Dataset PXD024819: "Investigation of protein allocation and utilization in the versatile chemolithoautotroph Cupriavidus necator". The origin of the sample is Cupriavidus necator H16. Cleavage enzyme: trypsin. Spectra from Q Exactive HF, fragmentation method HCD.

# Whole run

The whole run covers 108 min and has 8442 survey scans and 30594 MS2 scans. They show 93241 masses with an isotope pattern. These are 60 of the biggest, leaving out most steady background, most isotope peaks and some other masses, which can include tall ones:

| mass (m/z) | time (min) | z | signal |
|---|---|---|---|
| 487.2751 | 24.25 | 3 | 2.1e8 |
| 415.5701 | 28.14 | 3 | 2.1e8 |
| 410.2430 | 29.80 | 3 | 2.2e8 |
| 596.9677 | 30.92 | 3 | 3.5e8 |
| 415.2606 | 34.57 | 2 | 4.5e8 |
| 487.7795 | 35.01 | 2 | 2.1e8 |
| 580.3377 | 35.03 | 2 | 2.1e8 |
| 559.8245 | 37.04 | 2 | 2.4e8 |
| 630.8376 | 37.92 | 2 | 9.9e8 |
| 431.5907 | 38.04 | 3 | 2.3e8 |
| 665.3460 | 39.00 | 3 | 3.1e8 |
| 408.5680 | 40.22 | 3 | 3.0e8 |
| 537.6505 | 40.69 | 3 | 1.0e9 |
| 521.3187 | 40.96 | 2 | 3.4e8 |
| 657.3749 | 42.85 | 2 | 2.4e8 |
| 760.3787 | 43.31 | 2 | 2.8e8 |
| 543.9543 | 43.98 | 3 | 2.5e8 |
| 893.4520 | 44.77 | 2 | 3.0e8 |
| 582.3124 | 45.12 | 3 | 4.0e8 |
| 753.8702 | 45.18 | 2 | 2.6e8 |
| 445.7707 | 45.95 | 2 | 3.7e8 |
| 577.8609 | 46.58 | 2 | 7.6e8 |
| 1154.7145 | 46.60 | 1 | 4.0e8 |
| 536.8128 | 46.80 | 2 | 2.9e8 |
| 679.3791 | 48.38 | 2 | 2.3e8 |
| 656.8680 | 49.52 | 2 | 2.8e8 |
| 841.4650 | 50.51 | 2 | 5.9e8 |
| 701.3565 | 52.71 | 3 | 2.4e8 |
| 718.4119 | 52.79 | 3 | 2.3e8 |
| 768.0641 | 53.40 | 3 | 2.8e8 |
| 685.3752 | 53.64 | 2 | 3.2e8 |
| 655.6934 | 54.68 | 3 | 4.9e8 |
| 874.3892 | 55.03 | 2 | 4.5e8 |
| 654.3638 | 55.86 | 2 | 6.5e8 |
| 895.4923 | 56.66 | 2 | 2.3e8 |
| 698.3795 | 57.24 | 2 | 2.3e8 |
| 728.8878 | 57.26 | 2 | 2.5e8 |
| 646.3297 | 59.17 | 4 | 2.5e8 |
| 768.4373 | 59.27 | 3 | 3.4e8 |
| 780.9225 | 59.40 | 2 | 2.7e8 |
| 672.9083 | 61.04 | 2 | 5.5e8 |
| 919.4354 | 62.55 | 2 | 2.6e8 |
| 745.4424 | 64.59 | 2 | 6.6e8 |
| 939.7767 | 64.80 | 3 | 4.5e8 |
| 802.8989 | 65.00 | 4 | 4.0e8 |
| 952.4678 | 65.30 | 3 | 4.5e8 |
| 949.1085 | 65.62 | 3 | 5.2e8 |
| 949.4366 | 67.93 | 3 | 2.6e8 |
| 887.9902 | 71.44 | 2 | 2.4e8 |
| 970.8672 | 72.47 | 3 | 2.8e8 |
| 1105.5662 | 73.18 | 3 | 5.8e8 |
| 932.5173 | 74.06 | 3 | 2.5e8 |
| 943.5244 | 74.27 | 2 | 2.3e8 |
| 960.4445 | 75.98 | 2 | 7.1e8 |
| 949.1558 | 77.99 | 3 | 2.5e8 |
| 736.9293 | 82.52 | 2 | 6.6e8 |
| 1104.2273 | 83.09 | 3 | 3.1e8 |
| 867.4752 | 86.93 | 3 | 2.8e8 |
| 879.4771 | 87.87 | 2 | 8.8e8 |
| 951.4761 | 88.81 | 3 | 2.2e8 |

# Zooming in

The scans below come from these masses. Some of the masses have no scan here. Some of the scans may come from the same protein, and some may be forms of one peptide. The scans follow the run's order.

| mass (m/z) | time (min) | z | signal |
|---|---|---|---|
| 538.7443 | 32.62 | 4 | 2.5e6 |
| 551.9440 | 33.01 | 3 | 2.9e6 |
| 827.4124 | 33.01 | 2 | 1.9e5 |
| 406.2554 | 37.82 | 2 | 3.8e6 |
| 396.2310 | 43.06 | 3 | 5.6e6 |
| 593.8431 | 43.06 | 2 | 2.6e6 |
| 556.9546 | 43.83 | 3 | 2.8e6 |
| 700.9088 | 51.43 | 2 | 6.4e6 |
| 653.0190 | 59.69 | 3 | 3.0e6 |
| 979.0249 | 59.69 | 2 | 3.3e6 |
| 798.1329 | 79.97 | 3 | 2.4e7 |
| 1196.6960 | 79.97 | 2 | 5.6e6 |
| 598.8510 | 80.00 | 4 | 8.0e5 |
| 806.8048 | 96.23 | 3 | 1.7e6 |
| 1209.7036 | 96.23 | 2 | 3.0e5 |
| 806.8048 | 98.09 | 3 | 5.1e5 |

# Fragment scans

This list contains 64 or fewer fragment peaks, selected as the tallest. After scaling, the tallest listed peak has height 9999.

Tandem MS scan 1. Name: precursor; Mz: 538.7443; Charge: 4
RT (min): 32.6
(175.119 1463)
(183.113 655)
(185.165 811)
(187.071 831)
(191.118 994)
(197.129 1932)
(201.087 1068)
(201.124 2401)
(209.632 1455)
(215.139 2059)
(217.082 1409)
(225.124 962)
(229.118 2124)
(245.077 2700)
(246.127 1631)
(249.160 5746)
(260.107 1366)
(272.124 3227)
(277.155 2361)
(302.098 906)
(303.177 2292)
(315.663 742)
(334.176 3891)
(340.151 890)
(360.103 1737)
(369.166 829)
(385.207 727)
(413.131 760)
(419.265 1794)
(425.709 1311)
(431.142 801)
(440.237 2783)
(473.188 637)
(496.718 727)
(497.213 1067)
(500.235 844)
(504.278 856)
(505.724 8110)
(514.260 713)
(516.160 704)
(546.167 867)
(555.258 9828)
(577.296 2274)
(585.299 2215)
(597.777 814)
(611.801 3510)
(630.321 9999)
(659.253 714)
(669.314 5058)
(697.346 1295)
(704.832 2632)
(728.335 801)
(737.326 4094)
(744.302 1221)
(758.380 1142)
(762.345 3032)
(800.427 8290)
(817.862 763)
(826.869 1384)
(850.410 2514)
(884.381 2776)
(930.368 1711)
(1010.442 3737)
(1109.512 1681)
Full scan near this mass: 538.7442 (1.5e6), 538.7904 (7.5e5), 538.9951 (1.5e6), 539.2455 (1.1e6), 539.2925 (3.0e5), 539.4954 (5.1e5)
Peptide call: AAELDEDADIVC[Carbamidomethyl]IC[Carbamidomethyl]HHGAR 99%
Assigned peaks: y1 at 175.119, y3 at 303.177, y4 at 440.237, y5 at 577.296, y6 at 737.326, y6^2 at 369.166, y7 at 850.410, y7^2 at 425.709, y8 at 1010.442, y8^2 at 505.724, y9 at 1109.512, y9^2 at 555.258, y10^2 at 611.801, y11^2 at 669.314, y12^2 at 704.832, y13^2 at 762.345, y14^2 at 826.869, y15^2 at 884.381, b3 at 272.124, b4 at 385.207, b5 at 500.235, b7 at 744.302, b9 at 930.368, y8-NH3^2 at 497.213, y14-H2O^2 at 817.862, int DA at 187.071, int AE at 201.087, int LD-CO at 201.124, int DE-CO at 217.082, int LD at 229.118, int DE at 245.077, int VC[Carbamidomethyl] at 260.107, int DAD at 302.098, int DED at 360.103, int DEDA at 431.142, int LDED at 473.188

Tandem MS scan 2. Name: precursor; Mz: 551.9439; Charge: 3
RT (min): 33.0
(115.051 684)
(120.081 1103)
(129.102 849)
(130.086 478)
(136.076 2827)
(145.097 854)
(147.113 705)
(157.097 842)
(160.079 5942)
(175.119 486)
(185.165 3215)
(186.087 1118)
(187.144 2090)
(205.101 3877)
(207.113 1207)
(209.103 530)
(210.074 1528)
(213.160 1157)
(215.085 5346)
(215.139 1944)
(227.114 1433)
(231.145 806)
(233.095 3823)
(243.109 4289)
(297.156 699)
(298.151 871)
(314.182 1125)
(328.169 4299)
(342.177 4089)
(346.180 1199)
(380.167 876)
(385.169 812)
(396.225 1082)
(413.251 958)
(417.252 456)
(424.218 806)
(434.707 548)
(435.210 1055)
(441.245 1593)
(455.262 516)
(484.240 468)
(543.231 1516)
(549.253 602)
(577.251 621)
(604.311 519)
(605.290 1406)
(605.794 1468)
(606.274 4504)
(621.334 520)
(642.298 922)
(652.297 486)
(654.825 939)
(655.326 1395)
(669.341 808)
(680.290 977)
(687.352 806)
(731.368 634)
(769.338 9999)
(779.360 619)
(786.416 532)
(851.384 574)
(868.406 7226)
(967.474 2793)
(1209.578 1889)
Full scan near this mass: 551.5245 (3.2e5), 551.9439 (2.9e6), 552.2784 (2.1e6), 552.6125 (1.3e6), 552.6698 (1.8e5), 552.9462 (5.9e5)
Peptide call: MTLVGGQVVYGNHAHA 99%
Assigned peaks: y2 at 227.114, y3 at 298.151, y4 at 435.210, y5 at 549.253, y6 at 606.274, y7 at 769.338, y7^2 at 385.169, y8 at 868.406, y8^2 at 434.707, y9 at 967.474, y9^2 at 484.240, y12 at 1209.578, y12^2 at 605.290, y13^2 at 654.825, b2 at 233.095, b3 at 346.180, b7 at 687.352, b8 at 786.416, y2-H2O at 209.103, y8-NH3 at 851.384, b2-H2O at 215.085, b3-H2O at 328.169, b7-H2O at 669.341, a2 at 205.101, int GG at 115.051, int VG-CO at 129.102, int VG at 157.097, int LV-CO at 185.165, int GQ at 186.087, int TL-CO at 187.144, int LV at 213.160, int TL at 215.139, int GGQ at 243.109, int VGGQ at 342.177, int GNHA at 380.167, immonium Y at 136.076, y12^2 iso1 at 605.794, y13^2 iso1 at 655.326

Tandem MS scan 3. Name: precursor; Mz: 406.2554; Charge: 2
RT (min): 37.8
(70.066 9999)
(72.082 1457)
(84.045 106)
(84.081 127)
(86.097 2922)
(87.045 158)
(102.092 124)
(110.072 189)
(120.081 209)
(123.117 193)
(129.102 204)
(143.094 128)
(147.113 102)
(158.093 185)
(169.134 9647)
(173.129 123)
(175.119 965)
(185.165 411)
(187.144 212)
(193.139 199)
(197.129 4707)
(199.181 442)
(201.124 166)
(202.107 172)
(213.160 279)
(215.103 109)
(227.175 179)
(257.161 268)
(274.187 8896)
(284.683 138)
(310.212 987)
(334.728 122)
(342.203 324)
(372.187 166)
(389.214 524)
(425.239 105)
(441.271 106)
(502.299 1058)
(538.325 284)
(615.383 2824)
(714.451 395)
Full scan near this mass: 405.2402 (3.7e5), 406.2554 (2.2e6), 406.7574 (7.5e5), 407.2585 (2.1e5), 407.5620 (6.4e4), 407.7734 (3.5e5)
Peptide call: PVLLDVR 99%
Assigned peaks: y1 at 175.119, y2 at 274.187, y3 at 389.214, y4 at 502.299, y5 at 615.383, y6 at 714.451, b2 at 197.129, b3 at 310.212, b5 at 538.325, y1-NH3 at 158.093, y2-NH3 at 257.161, y3-NH3 at 372.187, a2 at 169.134, int VL-CO at 185.165, int LL-CO at 199.181, int VL at 213.160, int DV at 215.103, int LL at 227.175, int LLD at 342.203, int VLLD at 441.271, immonium P at 70.066, immonium V at 72.082, immonium L/I at 86.097

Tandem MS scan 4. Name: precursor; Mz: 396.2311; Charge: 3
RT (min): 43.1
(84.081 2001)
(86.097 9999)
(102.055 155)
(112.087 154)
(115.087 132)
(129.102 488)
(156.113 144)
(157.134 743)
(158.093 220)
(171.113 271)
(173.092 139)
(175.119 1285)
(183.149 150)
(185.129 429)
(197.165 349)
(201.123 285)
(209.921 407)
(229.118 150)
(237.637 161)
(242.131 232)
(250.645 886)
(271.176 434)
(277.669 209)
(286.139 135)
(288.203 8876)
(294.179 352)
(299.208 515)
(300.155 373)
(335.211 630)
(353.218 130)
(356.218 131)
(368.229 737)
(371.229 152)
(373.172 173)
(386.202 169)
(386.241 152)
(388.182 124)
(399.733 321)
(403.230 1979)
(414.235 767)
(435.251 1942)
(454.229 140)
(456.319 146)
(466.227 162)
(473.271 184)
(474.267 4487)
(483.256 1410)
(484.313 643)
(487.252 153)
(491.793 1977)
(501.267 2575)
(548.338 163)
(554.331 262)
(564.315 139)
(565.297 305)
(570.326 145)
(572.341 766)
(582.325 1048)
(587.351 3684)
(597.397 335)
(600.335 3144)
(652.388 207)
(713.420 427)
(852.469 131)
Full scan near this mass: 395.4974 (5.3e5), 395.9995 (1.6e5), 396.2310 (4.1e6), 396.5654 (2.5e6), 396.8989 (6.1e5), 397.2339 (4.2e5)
Peptide call: KGIDSVLADLR 99%
Assigned peaks: y1 at 175.119, y2 at 288.203, y3 at 403.230, y4 at 474.267, y4^2 at 237.637, y5 at 587.351, y5^2 at 294.179, b3 at 299.208, b4 at 414.235, b5 at 501.267, b6 at 600.335, b7 at 713.420, y1-NH3 at 158.093, y2-NH3 at 271.176, y3-NH3 at 386.202, y5-NH3 at 570.326, b5-H2O at 483.256, b5-H2O^2 at 242.131, b6-H2O at 582.325, a4 at 386.241, a5 at 473.271, a6 at 572.341, int LA-CO at 157.134, int GI at 171.113, int LA at 185.129, int ID-CO at 201.123, int ID at 229.118, int GID at 286.139, int LAD at 300.155, int SVLA at 371.229, int GIDS at 373.172, immonium K-NH3 at 84.081, immonium L/I at 86.097, immonium R-NH3 at 112.087

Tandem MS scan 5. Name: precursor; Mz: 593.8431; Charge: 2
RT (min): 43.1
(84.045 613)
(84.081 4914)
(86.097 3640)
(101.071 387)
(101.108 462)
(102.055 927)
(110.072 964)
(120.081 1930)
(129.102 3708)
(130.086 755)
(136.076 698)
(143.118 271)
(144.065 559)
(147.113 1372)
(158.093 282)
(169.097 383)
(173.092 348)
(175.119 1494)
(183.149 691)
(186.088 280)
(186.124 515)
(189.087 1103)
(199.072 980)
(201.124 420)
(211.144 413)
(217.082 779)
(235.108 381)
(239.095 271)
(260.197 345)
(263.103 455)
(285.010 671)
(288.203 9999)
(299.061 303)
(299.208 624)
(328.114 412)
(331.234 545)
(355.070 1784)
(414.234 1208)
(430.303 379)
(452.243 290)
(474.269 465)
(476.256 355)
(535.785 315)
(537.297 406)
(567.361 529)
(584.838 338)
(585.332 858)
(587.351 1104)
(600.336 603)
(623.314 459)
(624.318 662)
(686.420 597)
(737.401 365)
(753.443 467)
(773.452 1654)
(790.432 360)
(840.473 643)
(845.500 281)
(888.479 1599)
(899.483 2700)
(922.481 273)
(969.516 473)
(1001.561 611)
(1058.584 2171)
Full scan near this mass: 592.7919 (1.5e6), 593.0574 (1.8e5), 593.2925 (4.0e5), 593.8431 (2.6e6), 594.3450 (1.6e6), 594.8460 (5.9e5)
The same neutral mass as scan 4, in a different charge state and at about the same time. The peaks in common include scan 4's b3, b4, b6, y1, y2, y4 and y5.
Peptide call: KGIDSVLADLR 99%
Assigned peaks: y1 at 175.119, y2 at 288.203, y4 at 474.269, y5 at 587.351, y6 at 686.420, y7 at 773.452, y8 at 888.479, y9 at 1001.561, y10 at 1058.584, b2 at 186.124, b3 at 299.208, b4 at 414.234, b6 at 600.336, b9 at 899.483, y1-NH3 at 158.093, b2-NH3 at 169.097, a1 at 101.108, prec-H2O^2 at 584.838, prec-NH3^2 at 585.332, immonium K-NH3 at 84.081, immonium L/I at 86.097

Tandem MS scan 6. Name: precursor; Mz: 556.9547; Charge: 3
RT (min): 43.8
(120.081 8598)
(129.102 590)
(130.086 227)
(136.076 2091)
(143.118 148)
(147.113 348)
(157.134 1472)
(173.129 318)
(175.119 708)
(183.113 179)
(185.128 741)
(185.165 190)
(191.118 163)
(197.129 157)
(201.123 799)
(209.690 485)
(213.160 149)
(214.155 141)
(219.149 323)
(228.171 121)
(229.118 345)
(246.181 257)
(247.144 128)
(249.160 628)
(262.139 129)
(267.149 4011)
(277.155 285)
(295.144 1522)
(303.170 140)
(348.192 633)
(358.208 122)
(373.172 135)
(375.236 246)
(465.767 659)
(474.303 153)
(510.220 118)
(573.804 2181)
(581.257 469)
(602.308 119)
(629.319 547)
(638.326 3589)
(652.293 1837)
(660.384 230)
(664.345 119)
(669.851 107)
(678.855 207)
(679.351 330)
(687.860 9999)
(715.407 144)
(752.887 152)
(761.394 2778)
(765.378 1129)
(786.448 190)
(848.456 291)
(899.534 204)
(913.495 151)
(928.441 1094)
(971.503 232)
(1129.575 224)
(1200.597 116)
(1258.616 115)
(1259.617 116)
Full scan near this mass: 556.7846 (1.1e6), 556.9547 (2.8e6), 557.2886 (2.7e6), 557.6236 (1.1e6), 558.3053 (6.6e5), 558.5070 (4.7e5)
Peptide call: FFVESENRWVSLR 99%
Assigned peaks: y1 at 175.119, y3 at 375.236, y4 at 474.303, y5 at 660.384, y7^2 at 465.767, y9^2 at 573.804, y10^2 at 638.326, y11^2 at 687.860, y12^2 at 761.394, b2 at 295.144, y3-NH3 at 358.208, y7-NH3 at 913.495, y9-NH3 at 1129.575, y10-NH3 at 1258.616, y10-H2O^2 at 629.319, y11-H2O^2 at 678.855, y11-NH3^2 at 679.351, y12-NH3^2 at 752.887, a2 at 267.149, int SL-CO at 173.129, int SL-H2O at 183.113, int SL at 201.123, int FV-CO at 219.149, int VE at 229.118, int FV at 247.144, immonium F at 120.081, y10-NH3 iso1 at 1259.617

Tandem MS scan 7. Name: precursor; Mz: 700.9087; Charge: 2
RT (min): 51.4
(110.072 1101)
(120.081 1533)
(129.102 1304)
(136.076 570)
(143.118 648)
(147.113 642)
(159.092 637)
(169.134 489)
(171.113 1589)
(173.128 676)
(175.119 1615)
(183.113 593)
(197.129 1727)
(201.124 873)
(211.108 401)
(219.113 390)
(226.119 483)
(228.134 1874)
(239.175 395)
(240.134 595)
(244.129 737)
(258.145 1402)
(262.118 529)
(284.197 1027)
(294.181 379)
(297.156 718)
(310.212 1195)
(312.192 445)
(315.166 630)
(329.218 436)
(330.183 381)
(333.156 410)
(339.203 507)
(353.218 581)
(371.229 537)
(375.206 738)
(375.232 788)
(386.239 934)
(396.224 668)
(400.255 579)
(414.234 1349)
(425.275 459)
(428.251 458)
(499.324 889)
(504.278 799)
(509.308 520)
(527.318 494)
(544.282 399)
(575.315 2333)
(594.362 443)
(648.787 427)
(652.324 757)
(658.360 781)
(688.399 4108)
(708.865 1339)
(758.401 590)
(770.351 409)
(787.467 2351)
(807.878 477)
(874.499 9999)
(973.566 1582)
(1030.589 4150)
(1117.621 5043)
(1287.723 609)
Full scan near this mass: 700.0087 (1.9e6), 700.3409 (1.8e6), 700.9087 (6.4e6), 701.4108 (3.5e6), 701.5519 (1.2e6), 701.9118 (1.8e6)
Peptide call: LGLSGVSVIAETVR 99%
Assigned peaks: y1 at 175.119, y3 at 375.232, y4 at 504.278, y5 at 575.315, y6 at 688.399, y7 at 787.467, y8 at 874.499, y9 at 973.566, y10 at 1030.589, y11 at 1117.621, y13 at 1287.723, b2 at 171.113, b3 at 284.197, b4 at 371.229, b5 at 428.251, b6 at 527.318, b4-H2O at 353.218, b6-H2O at 509.308, a2 at 143.118, a5 at 400.255, a6 at 499.324, int LS-CO at 173.128, int LS-H2O at 183.113, int LS at 201.124, int SGV-H2O at 226.119, int GLS-H2O at 240.134, int SGV at 244.129, int GLS at 258.145, int GLSG at 315.166

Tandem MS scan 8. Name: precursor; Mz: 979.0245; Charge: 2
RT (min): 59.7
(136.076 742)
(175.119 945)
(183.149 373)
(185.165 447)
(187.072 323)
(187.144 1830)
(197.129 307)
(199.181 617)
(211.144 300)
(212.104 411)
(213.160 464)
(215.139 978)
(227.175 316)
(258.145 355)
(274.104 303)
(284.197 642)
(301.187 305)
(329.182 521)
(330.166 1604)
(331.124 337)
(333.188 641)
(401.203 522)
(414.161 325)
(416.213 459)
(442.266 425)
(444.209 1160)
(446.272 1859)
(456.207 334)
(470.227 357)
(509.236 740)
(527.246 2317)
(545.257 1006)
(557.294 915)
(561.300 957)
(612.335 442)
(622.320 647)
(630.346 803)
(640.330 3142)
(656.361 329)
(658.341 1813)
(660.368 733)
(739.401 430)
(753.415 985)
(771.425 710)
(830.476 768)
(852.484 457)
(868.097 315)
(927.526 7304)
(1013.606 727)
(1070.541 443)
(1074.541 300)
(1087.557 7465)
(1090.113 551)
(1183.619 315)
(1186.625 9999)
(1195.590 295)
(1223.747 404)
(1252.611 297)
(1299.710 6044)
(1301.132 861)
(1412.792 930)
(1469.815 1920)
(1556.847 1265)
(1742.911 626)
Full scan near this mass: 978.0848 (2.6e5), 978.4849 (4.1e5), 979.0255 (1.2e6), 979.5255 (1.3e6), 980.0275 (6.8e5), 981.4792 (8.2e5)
Peptide call: TIDASGLIVC[Carbamidomethyl]PGLVDLSAR 99%
Assigned peaks: y1 at 175.119, y3 at 333.188, y4 at 446.272, y5 at 561.300, y6 at 660.368, y8 at 830.476, y9 at 927.526, y10 at 1087.557, y11 at 1186.625, y12 at 1299.710, y13 at 1412.792, y14 at 1469.815, y15 at 1556.847, y17 at 1742.911, b2 at 215.139, b3 at 330.166, b4 at 401.203, b6 at 545.257, b7 at 658.341, b8 at 771.425, b2-H2O at 197.129, b5-H2O at 470.227, b6-H2O at 527.246, b7-H2O at 640.330, b8-H2O at 753.415, b9-H2O at 852.484, a2 at 187.144, a7 at 630.346, int IV-CO at 185.165, int DA at 187.072, int LI-CO at 199.181, int IV at 213.160, int LI at 227.175, int SGL at 258.145, int DAS at 274.104, int GLI at 284.197, int ASGL at 329.182, int DASG at 331.124

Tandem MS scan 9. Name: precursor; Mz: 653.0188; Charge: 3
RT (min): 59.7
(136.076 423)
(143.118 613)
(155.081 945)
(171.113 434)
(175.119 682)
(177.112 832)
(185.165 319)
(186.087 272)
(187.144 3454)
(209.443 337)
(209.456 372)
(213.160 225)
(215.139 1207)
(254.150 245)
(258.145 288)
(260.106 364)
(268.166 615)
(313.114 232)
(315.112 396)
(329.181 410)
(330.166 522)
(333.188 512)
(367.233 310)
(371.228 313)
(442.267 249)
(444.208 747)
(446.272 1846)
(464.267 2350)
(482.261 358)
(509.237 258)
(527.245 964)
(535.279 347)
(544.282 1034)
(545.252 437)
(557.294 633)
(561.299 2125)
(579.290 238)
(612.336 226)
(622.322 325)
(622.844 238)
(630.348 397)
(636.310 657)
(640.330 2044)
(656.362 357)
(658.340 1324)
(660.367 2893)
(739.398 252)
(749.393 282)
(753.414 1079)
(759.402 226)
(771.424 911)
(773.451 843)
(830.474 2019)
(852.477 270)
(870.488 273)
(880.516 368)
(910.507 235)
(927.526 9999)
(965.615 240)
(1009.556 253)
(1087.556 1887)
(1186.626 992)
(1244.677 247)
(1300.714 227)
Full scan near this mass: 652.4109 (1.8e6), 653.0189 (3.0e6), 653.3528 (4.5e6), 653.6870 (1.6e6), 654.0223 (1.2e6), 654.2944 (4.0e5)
The same neutral mass as scan 8, at another charge and at about the same time. Shared peaks include scan 8's y3, y4, y5, y6, y8, y9, y10 and y11.
Peptide call: TIDASGLIVC[Carbamidomethyl]PGLVDLSAR 99%
Assigned peaks: y1 at 175.119, y3 at 333.188, y4 at 446.272, y5 at 561.299, y6 at 660.367, y7 at 773.451, y8 at 830.474, y9 at 927.526, y9^2 at 464.267, y10 at 1087.556, y10^2 at 544.282, y11 at 1186.626, b2 at 215.139, b3 at 330.166, b6 at 545.252, b7 at 658.340, b8 at 771.424, b9 at 870.488, y9-NH3 at 910.507, y10-H2O^2 at 535.279, b6-H2O at 527.245, b7-H2O at 640.330, b8-H2O at 753.414, b9-H2O at 852.477, a2 at 187.144, a7 at 630.348, int GL-CO at 143.118, int PG at 155.081, int GL at 171.113, int IV-CO at 185.165, int IV at 213.160, int SGL at 258.145, int VC[Carbamidomethyl] at 260.106, int PGL at 268.166, int C[Carbamidomethyl]PG at 315.112, int ASGL at 329.181, int PGLV at 367.233, int SGLI at 371.228, int PGLVD at 482.261

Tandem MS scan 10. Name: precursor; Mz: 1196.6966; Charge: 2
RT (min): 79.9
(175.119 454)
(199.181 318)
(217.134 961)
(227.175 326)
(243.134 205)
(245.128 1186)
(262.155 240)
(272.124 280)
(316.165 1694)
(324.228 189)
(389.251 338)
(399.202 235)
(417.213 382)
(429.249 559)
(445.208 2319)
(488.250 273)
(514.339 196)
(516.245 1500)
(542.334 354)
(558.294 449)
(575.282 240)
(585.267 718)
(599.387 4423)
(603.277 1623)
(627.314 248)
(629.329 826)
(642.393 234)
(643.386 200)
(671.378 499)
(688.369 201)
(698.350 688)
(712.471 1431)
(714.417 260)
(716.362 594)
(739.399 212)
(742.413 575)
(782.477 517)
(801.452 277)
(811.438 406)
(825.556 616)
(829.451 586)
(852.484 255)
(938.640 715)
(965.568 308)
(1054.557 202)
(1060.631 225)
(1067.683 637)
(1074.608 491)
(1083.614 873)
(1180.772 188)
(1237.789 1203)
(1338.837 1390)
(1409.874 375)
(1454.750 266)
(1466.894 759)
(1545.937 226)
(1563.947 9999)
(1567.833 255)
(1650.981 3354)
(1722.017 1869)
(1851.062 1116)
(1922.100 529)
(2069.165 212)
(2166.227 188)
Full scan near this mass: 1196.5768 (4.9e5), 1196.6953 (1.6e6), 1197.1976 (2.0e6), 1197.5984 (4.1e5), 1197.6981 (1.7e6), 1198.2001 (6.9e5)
Peptide call: LLPFAEASPGATGLELLLPLTLR 99%
Assigned peaks: y1 at 175.119, y3 at 389.251, y5 at 599.387, y6 at 712.471, y7 at 825.556, y8 at 938.640, y9 at 1067.683, y10 at 1180.772, y11 at 1237.789, y12 at 1338.837, y13 at 1409.874, y14 at 1466.894, y15 at 1563.947, y15^2 at 782.477, y16 at 1650.981, y17 at 1722.017, y18 at 1851.062, y19 at 1922.100, y20 at 2069.165, y21 at 2166.227, y21^2 at 1083.614, b2 at 227.175, b3 at 324.228, b5 at 542.334, b6 at 671.378, b7 at 742.413, b8 at 829.451, b11 at 1054.557, b15 at 1454.750, b16 at 1567.833, y15-H2O at 1545.937, y21-H2O^2 at 1074.608, b8-H2O at 811.438, a2 at 199.181, a5 at 514.339, a6 at 643.386, a7 at 714.417, a8 at 801.452, int PF-CO at 217.134, int LE at 243.134, int PF at 245.128, int AEA at 272.124, int PFA at 316.165, int LPFA at 429.249, int PFAE at 445.208, int PFAEA at 516.245, int PFAEAS at 603.277

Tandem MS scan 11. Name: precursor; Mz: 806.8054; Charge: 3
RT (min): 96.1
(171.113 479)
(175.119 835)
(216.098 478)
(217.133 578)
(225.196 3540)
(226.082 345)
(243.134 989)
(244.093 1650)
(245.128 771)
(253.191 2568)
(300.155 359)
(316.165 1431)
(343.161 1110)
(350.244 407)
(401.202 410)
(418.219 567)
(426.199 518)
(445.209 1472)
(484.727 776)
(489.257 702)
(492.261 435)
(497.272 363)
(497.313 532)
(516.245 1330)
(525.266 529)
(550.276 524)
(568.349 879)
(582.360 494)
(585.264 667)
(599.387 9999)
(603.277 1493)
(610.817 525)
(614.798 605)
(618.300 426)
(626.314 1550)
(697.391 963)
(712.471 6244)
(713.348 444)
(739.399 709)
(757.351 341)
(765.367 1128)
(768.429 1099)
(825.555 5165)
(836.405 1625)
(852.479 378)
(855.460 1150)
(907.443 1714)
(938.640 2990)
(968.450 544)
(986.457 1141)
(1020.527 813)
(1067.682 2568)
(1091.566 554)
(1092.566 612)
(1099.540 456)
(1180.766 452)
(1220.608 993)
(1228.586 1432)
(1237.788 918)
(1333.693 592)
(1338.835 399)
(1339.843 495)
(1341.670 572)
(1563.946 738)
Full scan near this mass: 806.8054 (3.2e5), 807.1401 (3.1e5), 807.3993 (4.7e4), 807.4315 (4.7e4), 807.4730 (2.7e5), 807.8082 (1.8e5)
Against scan 10, the neutral mass is about 26.02 Da heavier. Recurring here: that scan's y6, y7, y8, y9, y10, y11, y12 and y15. Shifted by that mass: that scan's b2 to 253.191, b3 to 350.244, b5 to 568.349, b6 to 697.391, b7 to 768.429.
Peptide call: [Delta:H(2)C(2)]-LLPFAEASPGATGLELLLPLTLR 90%
Assigned peaks: y1 at 175.119, y5 at 599.387, y6 at 712.471, y7 at 825.555, y8 at 938.640, y9 at 1067.682, y10 at 1180.766, y11 at 1237.788, y12 at 1338.835, y15 at 1563.946, b2 at 253.191, b3 at 350.244, b4 at 497.313, b5 at 568.349, b6 at 697.391, b7 at 768.429, b8 at 855.460, y5-NH3 at 582.360, a2 at 225.196, int GL at 171.113, int PF-CO at 217.133, int LE at 243.134, int PF at 245.128, int GLE at 300.155, int PFA at 316.165, int TGLE at 401.202, int PFAE at 445.209, int PGATGL at 497.272, int PFAEA at 516.245, int PFAEAS at 603.277, y12 iso1 at 1339.843

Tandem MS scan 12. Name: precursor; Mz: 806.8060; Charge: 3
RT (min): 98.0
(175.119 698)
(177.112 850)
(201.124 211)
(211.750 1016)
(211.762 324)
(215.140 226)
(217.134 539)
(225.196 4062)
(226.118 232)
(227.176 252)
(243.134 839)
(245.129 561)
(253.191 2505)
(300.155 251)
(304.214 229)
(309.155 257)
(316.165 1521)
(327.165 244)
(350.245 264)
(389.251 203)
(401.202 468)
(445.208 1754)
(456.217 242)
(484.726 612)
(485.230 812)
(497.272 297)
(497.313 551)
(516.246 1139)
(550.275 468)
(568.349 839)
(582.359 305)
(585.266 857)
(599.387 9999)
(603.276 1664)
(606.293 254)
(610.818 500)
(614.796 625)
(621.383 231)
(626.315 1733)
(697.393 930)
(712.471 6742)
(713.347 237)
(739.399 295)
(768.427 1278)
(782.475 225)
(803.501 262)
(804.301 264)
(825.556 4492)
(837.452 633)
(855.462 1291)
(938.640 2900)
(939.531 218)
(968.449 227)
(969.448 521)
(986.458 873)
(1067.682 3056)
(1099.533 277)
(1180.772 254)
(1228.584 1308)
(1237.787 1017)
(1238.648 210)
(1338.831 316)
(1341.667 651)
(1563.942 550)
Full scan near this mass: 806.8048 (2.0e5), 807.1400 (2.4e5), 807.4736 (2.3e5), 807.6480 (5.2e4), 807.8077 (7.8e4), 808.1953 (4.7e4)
Same precursor as scan 11, but 2 min later. The peaks in common include that scan's y6, y7, y8, y9, y10, y11, y12 and y15.
Peptide call: [Delta:H(2)C(2)]-LLPFAEASPGATGLELLLPLTLR 85%
Assigned peaks: y1 at 175.119, y3 at 389.251, y5 at 599.387, y6 at 712.471, y7 at 825.556, y8 at 938.640, y9 at 1067.682, y10 at 1180.772, y11 at 1237.787, y12 at 1338.831, y15 at 1563.942, y15^2 at 782.475, b2 at 253.191, b3 at 350.245, b4 at 497.313, b5 at 568.349, b6 at 697.393, b7 at 768.427, b8 at 855.462, b13 at 1238.648, y5-NH3 at 582.359, b8-H2O at 837.452, a2 at 225.196, int LT at 215.140, int PF-CO at 217.134, int PGA at 226.118, int LL at 227.176, int LE at 243.134, int PF at 245.129, int GLE at 300.155, int PFA at 316.165, int PGAT at 327.165, int TGLE at 401.202, int PFAE at 445.208, int PGATGL at 497.272, int PFAEA at 516.246, int PFAEAS at 603.276

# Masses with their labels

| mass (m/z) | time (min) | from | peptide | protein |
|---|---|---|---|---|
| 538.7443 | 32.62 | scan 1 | AAELDEDADIVC[Carbamidomethyl]IC[Carbamidomethyl]HHGAR | pspE2 |
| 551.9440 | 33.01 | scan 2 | MTLVGGQVVYGNHAHA | pyrX |
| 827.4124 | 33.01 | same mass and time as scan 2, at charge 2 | MTLVGGQVVYGNHAHA | pyrX |
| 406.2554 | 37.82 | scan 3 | PVLLDVR | pspE2 |
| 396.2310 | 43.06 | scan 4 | KGIDSVLADLR | rpmB |
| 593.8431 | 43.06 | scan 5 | KGIDSVLADLR | rpmB |
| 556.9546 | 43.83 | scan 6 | FFVESENRWVSLR | rpmB |
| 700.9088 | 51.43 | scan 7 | LGLSGVSVIAETVR | pyrX |
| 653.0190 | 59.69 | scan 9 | TIDASGLIVC[Carbamidomethyl]PGLVDLSAR | pyrX |
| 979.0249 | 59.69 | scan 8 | TIDASGLIVC[Carbamidomethyl]PGLVDLSAR | pyrX |
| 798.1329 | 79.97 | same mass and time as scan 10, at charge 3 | LLPFAEASPGATGLELLLPLTLR | pyrX |
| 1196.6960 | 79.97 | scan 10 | LLPFAEASPGATGLELLLPLTLR | pyrX |
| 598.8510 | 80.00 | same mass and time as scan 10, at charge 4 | LLPFAEASPGATGLELLLPLTLR | pyrX |
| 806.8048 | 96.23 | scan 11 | [Delta:H(2)C(2)]-LLPFAEASPGATGLELLLPLTLR | pyrX |
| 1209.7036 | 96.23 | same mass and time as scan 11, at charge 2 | [Delta:H(2)C(2)]-LLPFAEASPGATGLELLLPLTLR | pyrX |
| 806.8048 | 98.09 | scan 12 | [Delta:H(2)C(2)]-LLPFAEASPGATGLELLLPLTLR | pyrX |

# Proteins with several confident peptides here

- Scans 1 and 3: 2 peptides of Sulfurtransferase (pspE2, Q0K7R7). These scans cover residues 21-27 and 52-70 of its 107 residues.
- Scans 2, 7, 8, 9, 10, 11 and 12: 4 peptides of Dihydroorotase (pyrX, Q0K7N3). These scans cover residues 67-85, 222-235, 337-359 and 434-449 of its 449 residues.
- Scans 4, 5 and 6: 2 peptides of Large ribosomal subunit protein bL28 (rpmB, Q0K7B2). These scans cover residues 38-50 and 62-72 of its 77 residues.